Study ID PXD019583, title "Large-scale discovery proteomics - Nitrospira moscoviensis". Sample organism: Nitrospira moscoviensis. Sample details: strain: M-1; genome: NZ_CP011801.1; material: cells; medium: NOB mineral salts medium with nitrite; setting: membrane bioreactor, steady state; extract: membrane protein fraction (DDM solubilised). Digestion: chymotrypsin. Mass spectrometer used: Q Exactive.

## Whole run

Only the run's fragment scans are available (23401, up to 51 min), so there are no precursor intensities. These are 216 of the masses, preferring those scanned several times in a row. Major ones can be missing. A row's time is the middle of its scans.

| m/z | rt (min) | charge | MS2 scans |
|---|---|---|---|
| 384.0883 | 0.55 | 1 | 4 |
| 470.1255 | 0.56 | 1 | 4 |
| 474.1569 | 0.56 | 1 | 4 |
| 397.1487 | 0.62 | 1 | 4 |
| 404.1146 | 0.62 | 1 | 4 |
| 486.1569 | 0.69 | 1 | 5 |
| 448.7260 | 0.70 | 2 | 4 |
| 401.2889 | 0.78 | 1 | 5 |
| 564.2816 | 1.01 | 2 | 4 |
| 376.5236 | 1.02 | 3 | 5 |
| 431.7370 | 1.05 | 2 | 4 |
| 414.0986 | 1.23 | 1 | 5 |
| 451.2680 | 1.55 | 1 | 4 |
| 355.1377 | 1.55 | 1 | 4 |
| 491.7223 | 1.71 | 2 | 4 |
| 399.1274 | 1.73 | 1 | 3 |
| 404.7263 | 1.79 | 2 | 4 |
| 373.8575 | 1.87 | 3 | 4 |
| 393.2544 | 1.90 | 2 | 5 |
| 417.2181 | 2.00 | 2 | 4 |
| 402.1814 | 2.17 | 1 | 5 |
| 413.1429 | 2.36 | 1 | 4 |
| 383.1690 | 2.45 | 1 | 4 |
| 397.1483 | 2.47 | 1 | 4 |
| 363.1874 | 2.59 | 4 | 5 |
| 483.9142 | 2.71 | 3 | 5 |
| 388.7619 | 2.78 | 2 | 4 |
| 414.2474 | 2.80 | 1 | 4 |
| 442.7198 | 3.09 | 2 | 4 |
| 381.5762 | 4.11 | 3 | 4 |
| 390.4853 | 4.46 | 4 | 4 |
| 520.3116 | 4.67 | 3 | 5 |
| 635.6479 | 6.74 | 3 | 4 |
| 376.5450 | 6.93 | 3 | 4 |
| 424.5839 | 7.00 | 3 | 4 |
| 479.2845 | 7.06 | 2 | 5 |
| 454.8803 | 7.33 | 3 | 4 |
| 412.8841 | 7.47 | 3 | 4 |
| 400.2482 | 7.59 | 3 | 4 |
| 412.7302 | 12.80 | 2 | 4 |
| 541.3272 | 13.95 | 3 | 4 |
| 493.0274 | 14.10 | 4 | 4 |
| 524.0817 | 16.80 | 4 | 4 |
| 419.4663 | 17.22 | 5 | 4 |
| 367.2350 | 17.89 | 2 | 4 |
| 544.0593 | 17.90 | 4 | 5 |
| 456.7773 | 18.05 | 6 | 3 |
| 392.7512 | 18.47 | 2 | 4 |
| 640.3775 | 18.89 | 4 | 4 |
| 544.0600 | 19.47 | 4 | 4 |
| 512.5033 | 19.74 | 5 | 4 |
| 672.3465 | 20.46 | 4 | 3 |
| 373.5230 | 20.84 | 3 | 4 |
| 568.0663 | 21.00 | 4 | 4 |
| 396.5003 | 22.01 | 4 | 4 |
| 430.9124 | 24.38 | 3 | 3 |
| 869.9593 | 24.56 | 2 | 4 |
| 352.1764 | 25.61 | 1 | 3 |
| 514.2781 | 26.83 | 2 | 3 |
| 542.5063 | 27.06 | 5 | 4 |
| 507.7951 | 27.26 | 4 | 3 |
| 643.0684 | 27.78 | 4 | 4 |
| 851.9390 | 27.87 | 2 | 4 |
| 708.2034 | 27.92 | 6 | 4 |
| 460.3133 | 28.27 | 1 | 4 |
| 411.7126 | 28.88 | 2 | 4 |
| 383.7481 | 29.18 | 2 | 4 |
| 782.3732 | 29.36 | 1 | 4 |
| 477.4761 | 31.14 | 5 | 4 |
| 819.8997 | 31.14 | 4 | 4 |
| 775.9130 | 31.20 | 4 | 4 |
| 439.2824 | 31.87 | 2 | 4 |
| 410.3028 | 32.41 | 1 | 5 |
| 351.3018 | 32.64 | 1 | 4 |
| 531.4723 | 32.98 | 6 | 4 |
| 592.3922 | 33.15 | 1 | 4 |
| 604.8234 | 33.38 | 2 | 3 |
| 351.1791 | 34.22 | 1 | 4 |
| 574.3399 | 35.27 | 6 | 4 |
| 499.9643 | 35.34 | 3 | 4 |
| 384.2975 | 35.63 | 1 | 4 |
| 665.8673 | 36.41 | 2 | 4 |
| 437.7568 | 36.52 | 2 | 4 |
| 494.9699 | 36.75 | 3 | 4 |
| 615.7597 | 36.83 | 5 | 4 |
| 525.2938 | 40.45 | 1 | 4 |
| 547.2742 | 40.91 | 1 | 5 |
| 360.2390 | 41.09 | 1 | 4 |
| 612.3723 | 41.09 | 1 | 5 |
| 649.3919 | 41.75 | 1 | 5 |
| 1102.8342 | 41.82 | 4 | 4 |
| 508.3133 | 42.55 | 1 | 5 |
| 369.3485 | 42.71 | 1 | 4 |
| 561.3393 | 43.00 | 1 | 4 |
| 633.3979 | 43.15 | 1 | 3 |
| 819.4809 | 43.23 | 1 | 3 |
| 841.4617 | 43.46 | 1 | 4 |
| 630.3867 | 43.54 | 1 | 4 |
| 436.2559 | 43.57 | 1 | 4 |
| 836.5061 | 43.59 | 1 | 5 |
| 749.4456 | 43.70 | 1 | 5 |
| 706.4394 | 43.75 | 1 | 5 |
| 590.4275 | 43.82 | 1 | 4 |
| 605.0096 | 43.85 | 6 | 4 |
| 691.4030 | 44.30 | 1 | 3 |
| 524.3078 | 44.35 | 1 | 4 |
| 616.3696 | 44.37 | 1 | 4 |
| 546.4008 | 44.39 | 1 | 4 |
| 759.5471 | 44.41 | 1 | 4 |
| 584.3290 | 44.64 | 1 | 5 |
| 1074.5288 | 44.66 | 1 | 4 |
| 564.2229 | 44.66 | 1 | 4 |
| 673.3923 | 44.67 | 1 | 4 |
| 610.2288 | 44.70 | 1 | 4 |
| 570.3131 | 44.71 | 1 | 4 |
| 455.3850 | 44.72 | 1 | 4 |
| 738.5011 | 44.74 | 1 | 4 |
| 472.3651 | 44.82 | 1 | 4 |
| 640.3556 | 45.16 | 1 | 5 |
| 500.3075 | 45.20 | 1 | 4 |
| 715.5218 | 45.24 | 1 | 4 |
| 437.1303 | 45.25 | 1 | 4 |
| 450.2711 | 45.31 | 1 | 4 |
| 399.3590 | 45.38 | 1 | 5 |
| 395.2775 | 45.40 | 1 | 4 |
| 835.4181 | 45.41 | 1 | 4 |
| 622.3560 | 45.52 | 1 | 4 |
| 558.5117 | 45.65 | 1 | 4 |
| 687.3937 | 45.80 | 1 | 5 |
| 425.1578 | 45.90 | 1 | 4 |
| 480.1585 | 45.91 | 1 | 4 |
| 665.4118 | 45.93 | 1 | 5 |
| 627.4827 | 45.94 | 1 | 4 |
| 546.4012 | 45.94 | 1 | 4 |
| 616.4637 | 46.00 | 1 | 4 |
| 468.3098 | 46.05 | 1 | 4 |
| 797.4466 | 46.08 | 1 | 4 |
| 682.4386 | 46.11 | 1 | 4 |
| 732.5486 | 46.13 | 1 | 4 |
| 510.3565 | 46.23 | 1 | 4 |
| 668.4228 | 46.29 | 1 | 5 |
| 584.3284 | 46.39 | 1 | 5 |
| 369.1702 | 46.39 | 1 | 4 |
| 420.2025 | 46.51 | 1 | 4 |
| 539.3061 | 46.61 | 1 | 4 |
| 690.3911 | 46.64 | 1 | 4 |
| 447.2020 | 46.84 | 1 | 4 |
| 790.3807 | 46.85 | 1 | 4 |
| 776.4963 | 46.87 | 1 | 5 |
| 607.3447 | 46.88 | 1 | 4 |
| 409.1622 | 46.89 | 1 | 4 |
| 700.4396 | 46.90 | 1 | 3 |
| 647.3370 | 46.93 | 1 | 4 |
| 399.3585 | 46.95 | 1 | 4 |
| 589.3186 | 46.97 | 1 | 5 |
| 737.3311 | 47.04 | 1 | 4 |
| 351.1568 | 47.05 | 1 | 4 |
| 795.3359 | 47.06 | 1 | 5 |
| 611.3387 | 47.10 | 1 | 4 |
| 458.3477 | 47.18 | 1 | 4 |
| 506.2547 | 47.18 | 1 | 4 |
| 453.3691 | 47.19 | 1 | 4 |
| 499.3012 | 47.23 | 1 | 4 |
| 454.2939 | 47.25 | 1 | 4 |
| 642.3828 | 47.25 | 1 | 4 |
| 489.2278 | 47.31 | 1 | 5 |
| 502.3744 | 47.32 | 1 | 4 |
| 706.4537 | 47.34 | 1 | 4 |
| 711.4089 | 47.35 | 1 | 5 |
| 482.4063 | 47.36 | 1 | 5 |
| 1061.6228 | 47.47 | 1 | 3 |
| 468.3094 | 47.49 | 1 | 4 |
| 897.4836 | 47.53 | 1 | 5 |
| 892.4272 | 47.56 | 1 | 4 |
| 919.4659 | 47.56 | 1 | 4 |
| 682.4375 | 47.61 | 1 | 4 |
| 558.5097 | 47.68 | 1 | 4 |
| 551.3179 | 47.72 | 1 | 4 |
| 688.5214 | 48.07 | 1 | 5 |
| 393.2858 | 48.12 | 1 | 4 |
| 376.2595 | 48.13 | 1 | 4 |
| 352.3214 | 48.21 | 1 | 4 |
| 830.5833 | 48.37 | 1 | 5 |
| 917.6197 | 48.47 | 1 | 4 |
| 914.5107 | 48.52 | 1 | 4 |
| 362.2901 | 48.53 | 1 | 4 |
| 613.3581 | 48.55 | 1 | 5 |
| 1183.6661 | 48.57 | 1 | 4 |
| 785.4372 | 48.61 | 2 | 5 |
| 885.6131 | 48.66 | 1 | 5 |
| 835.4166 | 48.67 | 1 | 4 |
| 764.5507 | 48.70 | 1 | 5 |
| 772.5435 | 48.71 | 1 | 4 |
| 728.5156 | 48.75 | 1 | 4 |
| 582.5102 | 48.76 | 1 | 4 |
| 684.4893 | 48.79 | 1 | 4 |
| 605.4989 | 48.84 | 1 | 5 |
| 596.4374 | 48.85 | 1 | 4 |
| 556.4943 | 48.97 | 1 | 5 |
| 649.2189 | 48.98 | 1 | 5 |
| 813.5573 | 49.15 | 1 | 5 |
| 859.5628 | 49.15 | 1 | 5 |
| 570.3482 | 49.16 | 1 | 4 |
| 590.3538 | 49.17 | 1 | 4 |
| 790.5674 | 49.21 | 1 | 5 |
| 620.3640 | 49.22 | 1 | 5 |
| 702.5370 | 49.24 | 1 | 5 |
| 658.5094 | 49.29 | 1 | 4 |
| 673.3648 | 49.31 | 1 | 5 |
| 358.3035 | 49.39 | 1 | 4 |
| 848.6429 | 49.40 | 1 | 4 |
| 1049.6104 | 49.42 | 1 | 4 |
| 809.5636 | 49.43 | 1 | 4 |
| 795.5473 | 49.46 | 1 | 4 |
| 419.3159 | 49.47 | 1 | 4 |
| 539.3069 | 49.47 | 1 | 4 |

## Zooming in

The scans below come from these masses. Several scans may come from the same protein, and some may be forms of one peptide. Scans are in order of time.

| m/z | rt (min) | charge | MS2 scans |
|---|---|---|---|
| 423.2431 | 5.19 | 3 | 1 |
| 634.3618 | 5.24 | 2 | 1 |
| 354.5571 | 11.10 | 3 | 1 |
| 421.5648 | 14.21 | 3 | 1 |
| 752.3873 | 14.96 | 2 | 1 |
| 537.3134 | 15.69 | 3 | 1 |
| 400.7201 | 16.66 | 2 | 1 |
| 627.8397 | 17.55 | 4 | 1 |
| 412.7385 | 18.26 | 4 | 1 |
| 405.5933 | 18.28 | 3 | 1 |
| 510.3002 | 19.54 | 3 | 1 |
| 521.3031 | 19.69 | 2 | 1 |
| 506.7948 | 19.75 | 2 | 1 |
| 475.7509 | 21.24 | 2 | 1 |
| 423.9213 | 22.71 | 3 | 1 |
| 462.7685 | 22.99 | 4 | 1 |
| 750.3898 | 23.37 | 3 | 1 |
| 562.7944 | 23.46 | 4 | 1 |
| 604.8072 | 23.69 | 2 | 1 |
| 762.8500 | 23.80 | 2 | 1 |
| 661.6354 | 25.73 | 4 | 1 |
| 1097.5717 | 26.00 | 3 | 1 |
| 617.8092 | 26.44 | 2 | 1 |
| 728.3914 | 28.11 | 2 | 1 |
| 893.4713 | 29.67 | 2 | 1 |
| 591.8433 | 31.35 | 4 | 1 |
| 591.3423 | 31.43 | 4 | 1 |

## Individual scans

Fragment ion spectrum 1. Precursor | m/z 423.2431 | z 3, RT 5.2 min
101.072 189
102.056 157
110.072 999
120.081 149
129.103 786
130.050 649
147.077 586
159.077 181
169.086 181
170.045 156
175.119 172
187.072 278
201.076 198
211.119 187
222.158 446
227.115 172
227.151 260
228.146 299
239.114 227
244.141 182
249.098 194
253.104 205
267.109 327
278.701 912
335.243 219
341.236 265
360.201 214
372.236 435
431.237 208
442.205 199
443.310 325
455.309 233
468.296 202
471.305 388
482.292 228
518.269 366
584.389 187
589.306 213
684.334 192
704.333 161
What each peak is:
147.077: y1 +Q
442.205: y4 +HTG
684.334: y6 +IE
244.141: b2 +SR
372.236: b3 +K
471.305: b4 +V
584.389: b5 +I
482.292: b8^2 +IEH
130.050: y1-NH3
187.072: y2-NH3
227.115: b2-NH3
227.151: b4-H2O^2
443.310: a4
101.072: immonium Q
102.056: immonium E
110.072: immonium H
ID: SRKVIIEHTGQ
Confidence in the match: confident, 99%

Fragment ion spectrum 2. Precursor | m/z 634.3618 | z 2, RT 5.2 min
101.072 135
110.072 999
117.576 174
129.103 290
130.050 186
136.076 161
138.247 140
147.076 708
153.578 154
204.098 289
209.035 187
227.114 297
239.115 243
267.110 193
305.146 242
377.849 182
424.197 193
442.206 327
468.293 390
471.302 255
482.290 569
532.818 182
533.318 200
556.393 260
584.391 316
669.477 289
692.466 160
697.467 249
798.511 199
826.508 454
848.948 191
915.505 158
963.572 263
The same neutral mass as scan 1, at another charge and at about the same time. Recurring here: that scan's b4, b5, b8^2, y1 and y4.
What each peak is:
147.076: y1 +Q
204.098: y2 +G
305.146: y3 +T
442.206: y4 +H
471.302: b4
584.391: b5 +I
697.467: b6 +I
826.508: b7 +E
963.572: b8 +H
482.290: b8^2
532.818: b9^2 +T
130.050: y1-NH3
424.197: y4-H2O
227.114: b2-NH3
556.393: a5
669.477: a6
239.115: int(HT)
267.110: int(EH)
101.072: immonium Q
110.072: immonium H
533.318: b9^2 M+1
ID: SRKVIIEHTGQ
Confidence in the match: confident, 99%

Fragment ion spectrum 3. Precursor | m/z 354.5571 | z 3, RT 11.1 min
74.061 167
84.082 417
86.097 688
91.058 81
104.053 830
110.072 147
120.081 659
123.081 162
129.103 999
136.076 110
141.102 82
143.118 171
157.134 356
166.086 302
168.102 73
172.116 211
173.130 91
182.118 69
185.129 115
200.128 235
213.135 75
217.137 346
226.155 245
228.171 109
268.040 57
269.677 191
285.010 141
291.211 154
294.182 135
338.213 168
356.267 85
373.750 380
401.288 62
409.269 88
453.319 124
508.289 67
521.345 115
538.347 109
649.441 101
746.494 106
What each peak is:
166.086: y1 +F
294.182: y2 +K
521.345: y4 +KV
649.441: y5 +K
746.494: y6 +P
373.750: y6^2
409.269: y7^2 +A
217.137: a2
157.134: int(LA-CO)
185.129: int(LA)
226.155: int(PK)
228.171: int(KV)
356.267: int(KKV)
453.319: int(PKKV)
84.082: immonium K-NH3
86.097: immonium L/I
104.053: immonium M
120.081: immonium F
ID: MLAPKKVKF
Confidence in the match: confident, 99%

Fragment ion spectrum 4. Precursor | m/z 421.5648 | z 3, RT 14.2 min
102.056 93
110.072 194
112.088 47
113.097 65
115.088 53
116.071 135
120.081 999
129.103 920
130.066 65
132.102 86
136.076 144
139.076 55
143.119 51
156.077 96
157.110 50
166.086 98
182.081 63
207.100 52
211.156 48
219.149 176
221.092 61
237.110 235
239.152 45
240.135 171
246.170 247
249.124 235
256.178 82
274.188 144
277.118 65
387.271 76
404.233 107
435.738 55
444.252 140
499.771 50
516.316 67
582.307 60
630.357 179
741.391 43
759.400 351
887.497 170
What each peak is:
132.102: y1 +L
387.271: y3 +RV
516.316: y4 +E
630.357: y5 +N
759.400: y6 +E
887.497: y7 +K
444.252: y7^2
582.307: y9^2 +FE
741.391: y6-H2O
435.738: y7-NH3^2
499.771: y8-H2O^2
219.149: a2
249.124: int(FE-CO)
256.178: int(RV)
277.118: int(FE)
102.056: immonium E
112.088: immonium R-NH3
120.081: immonium F
ID: VFEKENERVL
Confidence in the match: confident, 99%

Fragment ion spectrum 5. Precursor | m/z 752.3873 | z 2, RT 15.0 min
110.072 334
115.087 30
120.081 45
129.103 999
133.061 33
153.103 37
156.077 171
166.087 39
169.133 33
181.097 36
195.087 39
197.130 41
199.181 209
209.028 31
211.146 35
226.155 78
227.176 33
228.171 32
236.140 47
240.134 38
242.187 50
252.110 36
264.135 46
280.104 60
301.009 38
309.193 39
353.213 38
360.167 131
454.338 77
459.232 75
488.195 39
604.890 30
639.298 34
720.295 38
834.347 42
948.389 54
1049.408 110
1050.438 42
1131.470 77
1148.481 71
What each peak is:
166.087: y1 +F
360.167: y3 +HG
720.295: y7
834.347: y8 +N
948.389: y9 +N
1049.408: y10 +T
1148.481: y11 +V
227.176: b2 +LI
454.338: b4 +KV
1131.470: y11-NH3
199.181: a2
110.072: immonium H
120.081: immonium F
ID: LIKVTNNSSGEHGF at M+1
Confidence in the match: confident, 99%

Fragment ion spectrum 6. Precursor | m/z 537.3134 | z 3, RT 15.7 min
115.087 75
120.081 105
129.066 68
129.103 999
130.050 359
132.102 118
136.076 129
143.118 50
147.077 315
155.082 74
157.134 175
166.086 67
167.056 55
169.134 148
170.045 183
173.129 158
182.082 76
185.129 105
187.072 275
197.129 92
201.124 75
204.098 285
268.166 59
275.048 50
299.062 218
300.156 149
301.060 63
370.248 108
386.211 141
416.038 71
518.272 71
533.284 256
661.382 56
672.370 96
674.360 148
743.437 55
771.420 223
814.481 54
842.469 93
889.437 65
What each peak is:
147.077: y1 +Q
204.098: y2 +G
129.066: b2 +GA
370.248: b4 +KI
130.050: y1-NH3
187.072: y2-NH3
300.156: y3-NH3
268.166: int(PVA)
ID: GAKIKIKDGDPVALGQ
Confidence in the match: probable, 85%
Also possible: other, unlikely, 15%

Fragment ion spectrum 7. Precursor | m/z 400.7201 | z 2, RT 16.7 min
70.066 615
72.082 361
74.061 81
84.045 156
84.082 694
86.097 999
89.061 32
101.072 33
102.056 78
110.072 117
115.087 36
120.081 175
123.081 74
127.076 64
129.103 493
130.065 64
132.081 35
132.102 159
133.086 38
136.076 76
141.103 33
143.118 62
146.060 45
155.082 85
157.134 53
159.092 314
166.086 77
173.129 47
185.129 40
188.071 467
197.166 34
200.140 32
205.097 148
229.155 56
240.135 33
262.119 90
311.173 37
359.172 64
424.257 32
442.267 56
What each peak is:
205.097: y1 +W
262.119: y2 +G
359.172: y3 +P
200.140: b2 +KA
442.267: b4 +LE
424.257: b4-H2O
70.066: immonium P
84.045: immonium E-H2O
84.082: immonium K-NH3
86.097: immonium L/I
102.056: immonium E
159.092: immonium W
ID: KALEPGW
Confidence in the match: likely, 75%
Also possible: other, unlikely, 25%

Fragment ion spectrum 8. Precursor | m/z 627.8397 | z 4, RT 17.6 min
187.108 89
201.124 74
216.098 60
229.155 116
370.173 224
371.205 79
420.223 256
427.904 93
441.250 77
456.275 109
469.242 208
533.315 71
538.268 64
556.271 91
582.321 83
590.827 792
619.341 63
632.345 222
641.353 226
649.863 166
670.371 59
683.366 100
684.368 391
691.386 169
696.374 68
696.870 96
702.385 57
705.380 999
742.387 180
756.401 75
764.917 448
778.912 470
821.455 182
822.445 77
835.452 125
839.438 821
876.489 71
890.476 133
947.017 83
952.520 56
What each peak is:
371.205: y3 +SKH
742.387: y7
839.438: y8 +P
420.223: y8^2
952.520: y9 +L
456.275: b7^2
533.315: b9^2 +PG
590.827: b10^2 +D
641.353: b11^2 +T
427.904: b11^3
705.380: b12^2 +Q
778.912: b13^2 +F
835.452: b14^2 +L
582.321: b10-NH3^2
632.345: b11-H2O^2
696.374: b12-H2O^2
696.870: b12-NH3^2
187.108: int(VS)
216.098: int(SQ)
370.173: int(PGSQ)
469.242: int(PGSQV)
556.271: int(PGSQVS)
ID: RKVRIEEPGDTQFLPGSQVSKH
Confidence in the match: probable, 90%

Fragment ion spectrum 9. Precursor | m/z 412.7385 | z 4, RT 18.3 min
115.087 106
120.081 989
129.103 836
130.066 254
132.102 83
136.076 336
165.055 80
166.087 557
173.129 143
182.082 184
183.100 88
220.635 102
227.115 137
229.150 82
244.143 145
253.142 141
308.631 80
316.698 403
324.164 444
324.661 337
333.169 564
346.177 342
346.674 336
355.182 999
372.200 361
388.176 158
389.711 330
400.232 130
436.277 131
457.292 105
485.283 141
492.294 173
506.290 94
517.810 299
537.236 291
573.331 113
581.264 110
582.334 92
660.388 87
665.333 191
What each peak is:
182.082: y1 +Y
517.810: y9^2
582.334: y10^2 +E
244.143: b2 +SR
372.200: b3 +Q
485.283: b4 +I
573.331: y10-H2O^2
227.115: b2-NH3
457.292: a4
136.076: immonium Y
ID: SRQIEAARIAITRY
Confidence in the match: probable, 90%

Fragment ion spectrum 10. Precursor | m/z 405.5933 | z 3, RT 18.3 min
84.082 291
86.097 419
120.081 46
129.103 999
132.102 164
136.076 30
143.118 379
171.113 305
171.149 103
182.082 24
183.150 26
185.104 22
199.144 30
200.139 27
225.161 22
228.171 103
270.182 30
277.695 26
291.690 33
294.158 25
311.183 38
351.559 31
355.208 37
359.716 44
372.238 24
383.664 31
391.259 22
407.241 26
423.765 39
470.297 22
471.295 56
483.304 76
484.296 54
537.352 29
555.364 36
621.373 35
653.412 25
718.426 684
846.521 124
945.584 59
What each peak is:
182.082: y1 +Y
621.373: y5
718.426: y6 +P
359.716: y6^2
846.521: y7 +K
423.765: y7^2
945.584: y8 +V
171.113: b2 +VA
270.182: b3 +V
143.118: a2
171.149: int(VV-CO)
199.144: int(VV)
228.171: int(VK)
311.183: int(PGR)
537.352: int(PGRIL)
84.082: immonium K-NH3
86.097: immonium L/I
136.076: immonium Y
ID: VAVVKPGRILY
Confidence in the match: confident, 99%

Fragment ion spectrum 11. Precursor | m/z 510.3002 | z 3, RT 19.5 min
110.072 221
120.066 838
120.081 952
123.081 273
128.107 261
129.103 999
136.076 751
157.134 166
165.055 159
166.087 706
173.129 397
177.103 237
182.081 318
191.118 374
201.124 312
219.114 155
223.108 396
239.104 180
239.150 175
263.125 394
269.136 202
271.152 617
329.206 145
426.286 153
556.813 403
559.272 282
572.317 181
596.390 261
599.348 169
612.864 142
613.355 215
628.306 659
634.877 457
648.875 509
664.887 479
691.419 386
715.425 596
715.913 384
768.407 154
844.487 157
What each peak is:
120.066: y1 +T
844.487: y8
664.887: y12^2
201.124: b2 +VT
572.317: b5 +SRQ
556.813: b10^2
613.355: b11^2 +I
648.875: b12^2 +A
612.864: y11-NH3^2
173.129: a2
ID: VTSRQIEAARIAIT
Confidence in the match: confident, 99%

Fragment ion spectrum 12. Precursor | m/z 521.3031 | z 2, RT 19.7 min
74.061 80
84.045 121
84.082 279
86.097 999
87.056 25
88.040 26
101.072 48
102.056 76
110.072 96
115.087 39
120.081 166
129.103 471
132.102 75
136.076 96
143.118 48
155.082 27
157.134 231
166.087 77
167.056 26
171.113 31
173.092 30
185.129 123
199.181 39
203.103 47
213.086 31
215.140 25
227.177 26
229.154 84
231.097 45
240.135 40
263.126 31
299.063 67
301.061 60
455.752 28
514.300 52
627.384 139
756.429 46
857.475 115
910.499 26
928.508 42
What each peak is:
132.102: y1 +L
229.154: y2 +P
514.300: y4 +RE
627.384: y5 +I
756.429: y6 +E
857.475: y7 +T
928.508: y8 +A
185.129: b2 +LA
910.499: b8
455.752: b8^2
157.134: a2
155.082: int(AT-H2O)
173.092: int(AT)
203.103: int(TE-CO)
213.086: int(TE-H2O)
231.097: int(TE)
74.061: immonium T
84.045: immonium E-H2O
86.097: immonium L/I
102.056: immonium E
ID: LATEIREPL
Confidence in the match: confident, 99%

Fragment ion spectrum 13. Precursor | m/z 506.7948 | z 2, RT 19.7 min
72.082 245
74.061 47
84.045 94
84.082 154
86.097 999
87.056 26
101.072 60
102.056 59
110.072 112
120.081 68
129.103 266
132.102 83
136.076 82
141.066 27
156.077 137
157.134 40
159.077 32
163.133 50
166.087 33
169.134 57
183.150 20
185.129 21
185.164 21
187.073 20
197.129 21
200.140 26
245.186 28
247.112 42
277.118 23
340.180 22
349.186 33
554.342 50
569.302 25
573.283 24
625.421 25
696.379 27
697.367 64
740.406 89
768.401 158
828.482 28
What each peak is:
132.102: y1 +L
245.186: y2 +I
569.302: b5
697.367: b6 +Q
349.186: b6^2
768.401: b7 +A
340.180: b6-H2O^2
74.061: a1
740.406: a7
157.134: int(AI-CO)
185.129: int(AI)
72.082: immonium V
84.045: immonium Q-NH3
86.097: immonium L/I
101.072: immonium Q
ID: TPRDVQAIL
Confidence in the match: likely, 75%
Also possible: other, unlikely, 25%

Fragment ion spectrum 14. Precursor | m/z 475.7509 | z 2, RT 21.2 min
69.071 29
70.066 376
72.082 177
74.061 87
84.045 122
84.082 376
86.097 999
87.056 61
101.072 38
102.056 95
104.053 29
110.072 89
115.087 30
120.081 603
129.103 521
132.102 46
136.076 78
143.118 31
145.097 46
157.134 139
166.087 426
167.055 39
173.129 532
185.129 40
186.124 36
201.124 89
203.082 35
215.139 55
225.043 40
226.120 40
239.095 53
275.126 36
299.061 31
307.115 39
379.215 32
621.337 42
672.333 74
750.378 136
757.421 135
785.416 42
What each peak is:
166.087: y1 +F
621.337: y5
750.378: y6 +E
201.124: b2 +SL
672.333: b6
785.416: b7 +L
173.129: a2
757.421: a7
84.045: immonium E-H2O
86.097: immonium L/I
102.056: immonium E
120.081: immonium F
ID: SLEREGLF
Confidence in the match: confident, 98%

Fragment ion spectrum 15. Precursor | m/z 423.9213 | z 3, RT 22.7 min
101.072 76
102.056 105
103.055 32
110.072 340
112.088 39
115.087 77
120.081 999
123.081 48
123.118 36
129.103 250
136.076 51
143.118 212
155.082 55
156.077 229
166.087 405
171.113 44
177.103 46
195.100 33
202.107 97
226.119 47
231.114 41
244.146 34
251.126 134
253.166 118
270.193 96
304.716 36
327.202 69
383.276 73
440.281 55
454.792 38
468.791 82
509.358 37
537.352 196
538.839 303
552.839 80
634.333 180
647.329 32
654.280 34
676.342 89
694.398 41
What each peak is:
166.087: y1 +F
634.333: y6
270.193: b2 +IR
383.276: b3 +L
537.352: b5 +PG
440.281: b8^2 +VSR
468.791: b9^2 +G
552.839: b11^2 +PA
253.166: b2-NH3
509.358: a5
155.082: int(PG)
226.119: int(GPA)
112.088: immonium R-NH3
120.081: immonium F
ID: IRLPGVSRGPAF
Confidence in the match: confident, 99%

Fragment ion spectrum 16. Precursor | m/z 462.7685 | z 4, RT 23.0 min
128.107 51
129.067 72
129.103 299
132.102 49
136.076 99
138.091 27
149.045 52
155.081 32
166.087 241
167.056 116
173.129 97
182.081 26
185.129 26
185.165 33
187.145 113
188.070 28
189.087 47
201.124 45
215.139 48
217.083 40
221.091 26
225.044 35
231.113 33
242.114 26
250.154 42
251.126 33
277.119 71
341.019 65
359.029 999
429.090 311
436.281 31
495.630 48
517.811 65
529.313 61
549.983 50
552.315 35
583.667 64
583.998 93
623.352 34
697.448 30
What each peak is:
182.081: y1 +Y
552.315: y4 +ITR
623.352: y5 +A
517.811: y9^2
549.983: y14^3
583.667: y15^3 +T
201.124: b2 +VT
173.129: a2
136.076: immonium Y
583.998: y15^3 M+1
ID: VTSRQIEAARIAITRY
Confidence in the match: probable, 90%

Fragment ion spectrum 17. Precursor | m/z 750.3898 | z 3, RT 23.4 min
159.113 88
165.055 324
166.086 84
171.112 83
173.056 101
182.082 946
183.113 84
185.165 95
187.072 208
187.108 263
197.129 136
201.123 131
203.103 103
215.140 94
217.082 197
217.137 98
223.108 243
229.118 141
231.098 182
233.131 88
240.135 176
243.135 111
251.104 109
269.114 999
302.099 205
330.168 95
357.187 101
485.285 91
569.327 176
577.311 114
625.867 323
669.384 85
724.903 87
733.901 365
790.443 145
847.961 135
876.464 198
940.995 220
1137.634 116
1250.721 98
What each peak is:
182.082: y1 +Y
269.114: y2 +S
357.187: b3 +EAR
485.285: b4 +K
1137.634: b10
569.327: b10^2
1250.721: b11 +I
625.867: b11^2
669.384: b12^2 +S
733.901: b13^2 +E
790.443: b14^2 +I
847.961: b15^2 +D
876.464: b16^2 +G
940.995: b17^2 +E
251.104: y2-H2O
724.903: b13-H2O^2
159.113: int(VS-CO)
171.112: int(AV)
173.056: int(DG)
183.113: int(IS-H2O)
187.072: int(GE)
187.108: int(VS)
201.123: int(IS)
215.140: int(EI-CO)
217.082: int(SE)
229.118: int(ID)
243.135: int(EI)
302.099: int(DGE)
330.168: int(ISE)
ID: EARKPKEQAVISEIDGEVSY at M+1
Confidence in the match: confident, 99%

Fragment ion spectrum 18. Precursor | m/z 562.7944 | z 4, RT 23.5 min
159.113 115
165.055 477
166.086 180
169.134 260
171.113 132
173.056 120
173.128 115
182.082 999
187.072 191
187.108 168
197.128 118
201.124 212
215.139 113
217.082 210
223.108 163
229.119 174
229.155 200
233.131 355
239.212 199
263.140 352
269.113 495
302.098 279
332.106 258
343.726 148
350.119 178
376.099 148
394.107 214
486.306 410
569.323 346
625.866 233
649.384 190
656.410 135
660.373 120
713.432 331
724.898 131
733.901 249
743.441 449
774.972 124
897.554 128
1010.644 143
What each peak is:
182.082: y1 +Y
269.113: y2 +S
569.323: b10^2
625.866: b11^2 +I
733.901: b13^2 +SE
660.373: b12-H2O^2
724.898: b13-H2O^2
302.098: int(DGE)
ID: EARKPKEQAVISEIDGEVSY
Confidence in the match: probable, 90%

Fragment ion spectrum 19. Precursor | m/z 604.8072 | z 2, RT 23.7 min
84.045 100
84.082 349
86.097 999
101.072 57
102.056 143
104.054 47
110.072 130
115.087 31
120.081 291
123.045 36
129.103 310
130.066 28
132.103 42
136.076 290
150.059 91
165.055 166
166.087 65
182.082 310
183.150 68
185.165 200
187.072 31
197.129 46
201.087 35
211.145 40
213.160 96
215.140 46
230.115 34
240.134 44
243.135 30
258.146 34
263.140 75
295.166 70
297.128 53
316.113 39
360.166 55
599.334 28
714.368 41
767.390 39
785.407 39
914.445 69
What each peak is:
182.082: y1 +Y
295.166: y2 +L
258.146: b2 +KE
714.368: b6
785.407: b7 +A
914.445: b8 +E
240.134: b2-H2O
767.390: b7-H2O
187.072: int(DA)
201.087: int(AE)
215.140: int(EL-CO)
243.135: int(EL)
316.113: int(DAE)
84.045: immonium E-H2O
84.082: immonium K-NH3
86.097: immonium L/I
102.056: immonium E
136.076: immonium Y
ID: KELEVDAELY
Confidence in the match: confident, 99%

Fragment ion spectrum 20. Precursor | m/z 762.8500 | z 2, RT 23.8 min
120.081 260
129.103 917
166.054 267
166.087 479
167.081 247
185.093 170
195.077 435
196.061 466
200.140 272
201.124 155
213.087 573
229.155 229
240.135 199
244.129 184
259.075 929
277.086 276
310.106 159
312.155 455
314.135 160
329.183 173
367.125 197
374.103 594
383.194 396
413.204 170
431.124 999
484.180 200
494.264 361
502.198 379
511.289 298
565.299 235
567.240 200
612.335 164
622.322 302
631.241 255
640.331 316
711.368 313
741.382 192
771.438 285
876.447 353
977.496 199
What each peak is:
166.087: y1 +F
494.264: y4 +KEA
565.299: y5 +A
876.447: y8 +PDV
977.496: y9 +T
277.086: b2 +EM[Oxidation]
213.087: b2-CH4SO
259.075: b2-H2O
374.103: b3-H2O
431.124: b4-H2O
631.241: b6-H2O
312.155: int(PDV)
314.135: int(TPD)
329.183: int(AKE)
383.194: int(PDVA)
413.204: int(VTPD)
511.289: int(PDVAK)
640.331: int(PDVAKE)
120.081: immonium F
ID: EM[Oxidation]DGVTPDVAKEAF
Confidence in the match: probable, 90%

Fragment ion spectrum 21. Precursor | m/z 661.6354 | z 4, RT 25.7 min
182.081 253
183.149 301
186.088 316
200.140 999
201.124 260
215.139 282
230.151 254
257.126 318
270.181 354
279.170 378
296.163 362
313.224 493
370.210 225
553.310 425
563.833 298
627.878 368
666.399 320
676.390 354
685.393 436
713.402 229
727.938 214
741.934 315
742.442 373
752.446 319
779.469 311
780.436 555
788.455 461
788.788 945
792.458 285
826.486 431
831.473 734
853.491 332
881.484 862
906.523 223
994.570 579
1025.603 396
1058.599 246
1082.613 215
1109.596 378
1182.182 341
What each peak is:
279.170: y2 +LF
831.473: y7
1058.599: y10 +GGL
200.140: b2 +AK
313.224: b3 +I
1025.603: b9
563.833: b10^2 +T
627.878: b11^2 +K
685.393: b12^2 +D
741.934: b13^2 +I
792.458: b14^2 +T
1182.182: b22^2
788.455: b22^3
676.390: b12-H2O^2
553.310: int(PRVAE)
742.442: b13^2 M+1
788.788: b22^3 M+1
ID: AKIPRETTKTKDITGGLPRVAELF at M+2
Confidence in the match: probable, 90%

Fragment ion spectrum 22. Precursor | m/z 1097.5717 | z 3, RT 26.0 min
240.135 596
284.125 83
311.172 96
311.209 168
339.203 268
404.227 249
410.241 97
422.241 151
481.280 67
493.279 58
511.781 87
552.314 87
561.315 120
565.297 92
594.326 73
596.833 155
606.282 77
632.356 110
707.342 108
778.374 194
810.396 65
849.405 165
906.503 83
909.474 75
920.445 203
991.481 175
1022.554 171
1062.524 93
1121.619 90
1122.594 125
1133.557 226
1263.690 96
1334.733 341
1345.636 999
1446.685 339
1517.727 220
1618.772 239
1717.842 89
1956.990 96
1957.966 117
What each peak is:
404.227: y4
606.282: y6 +SD
707.342: y7 +T
778.374: y8 +A
849.405: y9 +A
920.445: y10 +A
991.481: y11 +A
1062.524: y12 +A
1133.557: y13 +A
1345.636: y15 +PD
1446.685: y16 +T
1517.727: y17 +A
1618.772: y18 +T
1717.842: y19 +V
1022.554: b10
511.781: b10^2
1121.619: b11 +V
561.315: b11^2
596.833: b12^2 +A
1263.690: b13 +A
632.356: b13^2
1334.733: b14 +A
552.314: b11-H2O^2
240.135: int(PAA)
284.125: int(PDA)
311.172: int(AAAP)
339.203: int(PAAV)
410.241: int(PAAVA)
481.280: int(PAAVAA)
565.297: int(PEPAAV)
ID: VISEKPEPAAVAAAPAAVTATPDAAAAAATSDAARS
Confidence in the match: confident, 99%

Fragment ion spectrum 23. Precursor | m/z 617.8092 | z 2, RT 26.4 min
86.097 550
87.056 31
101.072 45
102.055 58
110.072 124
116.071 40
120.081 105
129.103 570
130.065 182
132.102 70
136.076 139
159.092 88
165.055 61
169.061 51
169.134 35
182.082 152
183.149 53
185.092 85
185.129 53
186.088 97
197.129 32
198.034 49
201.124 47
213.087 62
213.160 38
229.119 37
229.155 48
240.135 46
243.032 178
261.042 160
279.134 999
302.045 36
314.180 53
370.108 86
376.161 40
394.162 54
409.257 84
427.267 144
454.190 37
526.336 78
What each peak is:
182.082: y1 +Y
279.134: y2 +P
394.162: y3 +D
186.088: b2 +GQ
314.180: b3 +K
427.267: b4 +L
526.336: b5 +V
169.061: b2-NH3
409.257: b4-H2O
185.092: int(DP-CO)
201.124: int(VE-CO)
213.087: int(DP)
213.160: int(LV)
229.119: int(VE)
86.097: immonium L/I
101.072: immonium Q
102.055: immonium E
136.076: immonium Y
159.092: immonium W
ID: GQKLVEWDPY
Confidence in the match: confident, 99%

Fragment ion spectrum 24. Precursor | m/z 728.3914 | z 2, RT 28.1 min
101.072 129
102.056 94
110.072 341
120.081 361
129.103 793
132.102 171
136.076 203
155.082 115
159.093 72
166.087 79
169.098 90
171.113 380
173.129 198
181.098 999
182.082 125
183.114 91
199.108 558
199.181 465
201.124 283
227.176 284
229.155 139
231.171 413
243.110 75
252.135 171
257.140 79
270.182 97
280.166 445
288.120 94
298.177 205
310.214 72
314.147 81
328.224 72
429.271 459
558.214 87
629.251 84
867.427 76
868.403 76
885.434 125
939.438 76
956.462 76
What each peak is:
132.102: y1 +L
231.171: y2 +V
429.271: y4 +PT
227.176: b2 +LL
328.224: b3 +T
885.434: b8
956.462: b9 +A
310.214: b3-H2O
867.427: b8-H2O
868.403: b8-NH3
939.438: b9-NH3
199.181: a2
280.166: int(PTV-H2O)
288.120: int(TAD)
298.177: int(PTV)
314.147: int(NQA)
101.072: immonium Q
102.056: immonium E
ID: LLTADENQAAPTVL
Confidence in the match: confident, 99%

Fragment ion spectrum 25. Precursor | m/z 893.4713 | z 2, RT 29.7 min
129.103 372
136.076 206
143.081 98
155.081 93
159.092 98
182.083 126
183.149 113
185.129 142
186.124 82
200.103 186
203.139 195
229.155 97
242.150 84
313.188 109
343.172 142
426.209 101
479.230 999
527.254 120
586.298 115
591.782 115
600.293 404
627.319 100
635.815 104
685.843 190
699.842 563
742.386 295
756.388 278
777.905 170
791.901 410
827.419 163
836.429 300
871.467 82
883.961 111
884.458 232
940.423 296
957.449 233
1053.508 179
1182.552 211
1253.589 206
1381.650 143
What each peak is: no ion series assigned
ID: no confident match

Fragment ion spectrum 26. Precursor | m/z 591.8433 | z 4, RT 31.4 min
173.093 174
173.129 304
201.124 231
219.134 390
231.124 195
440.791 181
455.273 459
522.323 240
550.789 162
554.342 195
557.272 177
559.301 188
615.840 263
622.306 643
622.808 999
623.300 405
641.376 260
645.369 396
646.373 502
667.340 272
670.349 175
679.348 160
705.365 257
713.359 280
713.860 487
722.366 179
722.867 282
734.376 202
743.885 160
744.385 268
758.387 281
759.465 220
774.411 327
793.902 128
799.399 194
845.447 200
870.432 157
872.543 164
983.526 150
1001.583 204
What each peak is:
646.373: y5
759.465: y6 +I
872.543: y7 +I
1001.583: y8 +E
455.273: b4
554.342: b5 +V
641.376: b6 +S
983.526: b9 +IND
219.134: b4-H2O^2
615.840: b11-H2O^2
ID: RLQGVSINDKHIEIIVRQML at M+2
Confidence in the match: probable, 90%

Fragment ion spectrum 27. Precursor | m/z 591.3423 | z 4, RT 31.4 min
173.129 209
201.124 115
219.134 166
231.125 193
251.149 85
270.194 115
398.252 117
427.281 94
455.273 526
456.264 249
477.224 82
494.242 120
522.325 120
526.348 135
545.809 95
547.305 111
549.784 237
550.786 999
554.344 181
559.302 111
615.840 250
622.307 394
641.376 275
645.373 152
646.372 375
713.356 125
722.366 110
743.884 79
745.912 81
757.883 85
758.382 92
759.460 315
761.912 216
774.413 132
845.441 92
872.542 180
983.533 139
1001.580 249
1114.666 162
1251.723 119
What each peak is:
547.305: y4
646.372: y5 +V
759.460: y6 +I
872.542: y7 +I
1001.580: y8 +E
1114.666: y9 +I
1251.723: y10 +H
270.194: b2 +RL
398.252: b3 +Q
455.273: b4 +G
554.344: b5 +V
641.376: b6 +S
983.533: b9 +IND
745.912: b13^2
219.134: b4-H2O^2
615.840: b11-H2O^2
427.281: a4
526.348: a5
173.129: int(SI-CO)
201.124: int(SI)
251.149: int(HI)
ID: RLQGVSINDKHIEIIVRQML
Confidence in the match: confident, 99%

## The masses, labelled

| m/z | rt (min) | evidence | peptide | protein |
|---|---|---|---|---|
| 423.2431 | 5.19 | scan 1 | SRKVIIEHTGQ | rpoC |
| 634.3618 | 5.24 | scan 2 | SRKVIIEHTGQ | rpoC |
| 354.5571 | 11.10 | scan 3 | MLAPKKVKF | rplP |
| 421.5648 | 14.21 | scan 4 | VFEKENERVL | rpoC |
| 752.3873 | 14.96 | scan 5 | LIKVTNNSSGEHGF at M+1 | EfeO-type cupredoxin-like domain-containing protein (A0A0K2GIV1) |
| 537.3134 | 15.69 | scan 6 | GAKIKIKDGDPVALGQ | rpoC |
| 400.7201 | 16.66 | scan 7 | KALEPGW (uncertain) | rplP, if the peptide is right |
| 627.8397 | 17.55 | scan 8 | RKVRIEEPGDTQFLPGSQVSKH | rpoC |
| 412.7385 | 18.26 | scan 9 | SRQIEAARIAITRY | rplP |
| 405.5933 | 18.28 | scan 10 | VAVVKPGRILY | rplP |
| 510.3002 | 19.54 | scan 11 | VTSRQIEAARIAIT | rplP |
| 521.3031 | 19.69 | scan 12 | LATEIREPL | histidine kinase (A0A0K2G7U8) |
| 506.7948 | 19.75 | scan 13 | TPRDVQAIL (uncertain) | histidine kinase (A0A0K2G7U8), if the peptide is right |
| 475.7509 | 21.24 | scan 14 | SLEREGLF | histidine kinase (A0A0K2G7U8) |
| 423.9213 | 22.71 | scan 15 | IRLPGVSRGPAF | histidine kinase (A0A0K2G7U8) |
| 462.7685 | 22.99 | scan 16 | VTSRQIEAARIAITRY | rplP |
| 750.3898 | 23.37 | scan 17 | EARKPKEQAVISEIDGEVSY at M+1 | rpoC |
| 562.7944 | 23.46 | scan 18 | EARKPKEQAVISEIDGEVSY | rpoC |
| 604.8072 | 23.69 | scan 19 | KELEVDAELY | EfeO-type cupredoxin-like domain-containing protein (A0A0K2GIV1) |
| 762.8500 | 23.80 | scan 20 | EM[Oxidation]DGVTPDVAKEAF | rplP |
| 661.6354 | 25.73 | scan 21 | AKIPRETTKTKDITGGLPRVAELF at M+2 | rpoC |
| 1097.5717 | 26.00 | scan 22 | VISEKPEPAAVAAAPAAVTATPDAAAAAATSDAARS | rpoC |
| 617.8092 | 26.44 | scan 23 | GQKLVEWDPY | rpoC |
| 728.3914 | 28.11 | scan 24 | LLTADENQAAPTVL | EfeO-type cupredoxin-like domain-containing protein (A0A0K2GIV1) |
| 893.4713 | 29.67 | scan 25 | unlabelled | - |
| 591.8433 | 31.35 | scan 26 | RLQGVSINDKHIEIIVRQML at M+2 | rpoC |
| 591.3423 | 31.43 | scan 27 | RLQGVSINDKHIEIIVRQML | rpoC |

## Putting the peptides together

- Scans 1, 2, 4, 6, 8, 17, 18, 21, 22, 23, 26 and 27: 9 peptides of DNA-directed RNA polymerase subunit beta' (rpoC, A0A0K2G9J9). These scans cover residues 994-1017, 1051-1061, 1112-1155, 1231-1282 and 1360-1395 of its 1395 residues.
- Scans 3, 9, 10, 11, 16 and 20: 6 peptides of Large ribosomal subunit protein uL16 (rplP, A0A0K2G9J2). These scans cover residues 1-9, 42-57 and 94-118 of its 144 residues. Scan 7 may belong here too.
- Scans 5, 19 and 24: 3 peptides of EfeO-type cupredoxin-like domain-containing protein (NITMOv2_4492, A0A0K2GIV1). These scans cover residues 46-55 and 83-110 of its 159 residues.
- Scans 12, 14 and 15: 3 peptides of histidine kinase (NITMOv2_0569, A0A0K2G7U8). These scans cover residues 161-168, 399-407 and 603-614 of its 627 residues. Scan 13 may belong here too.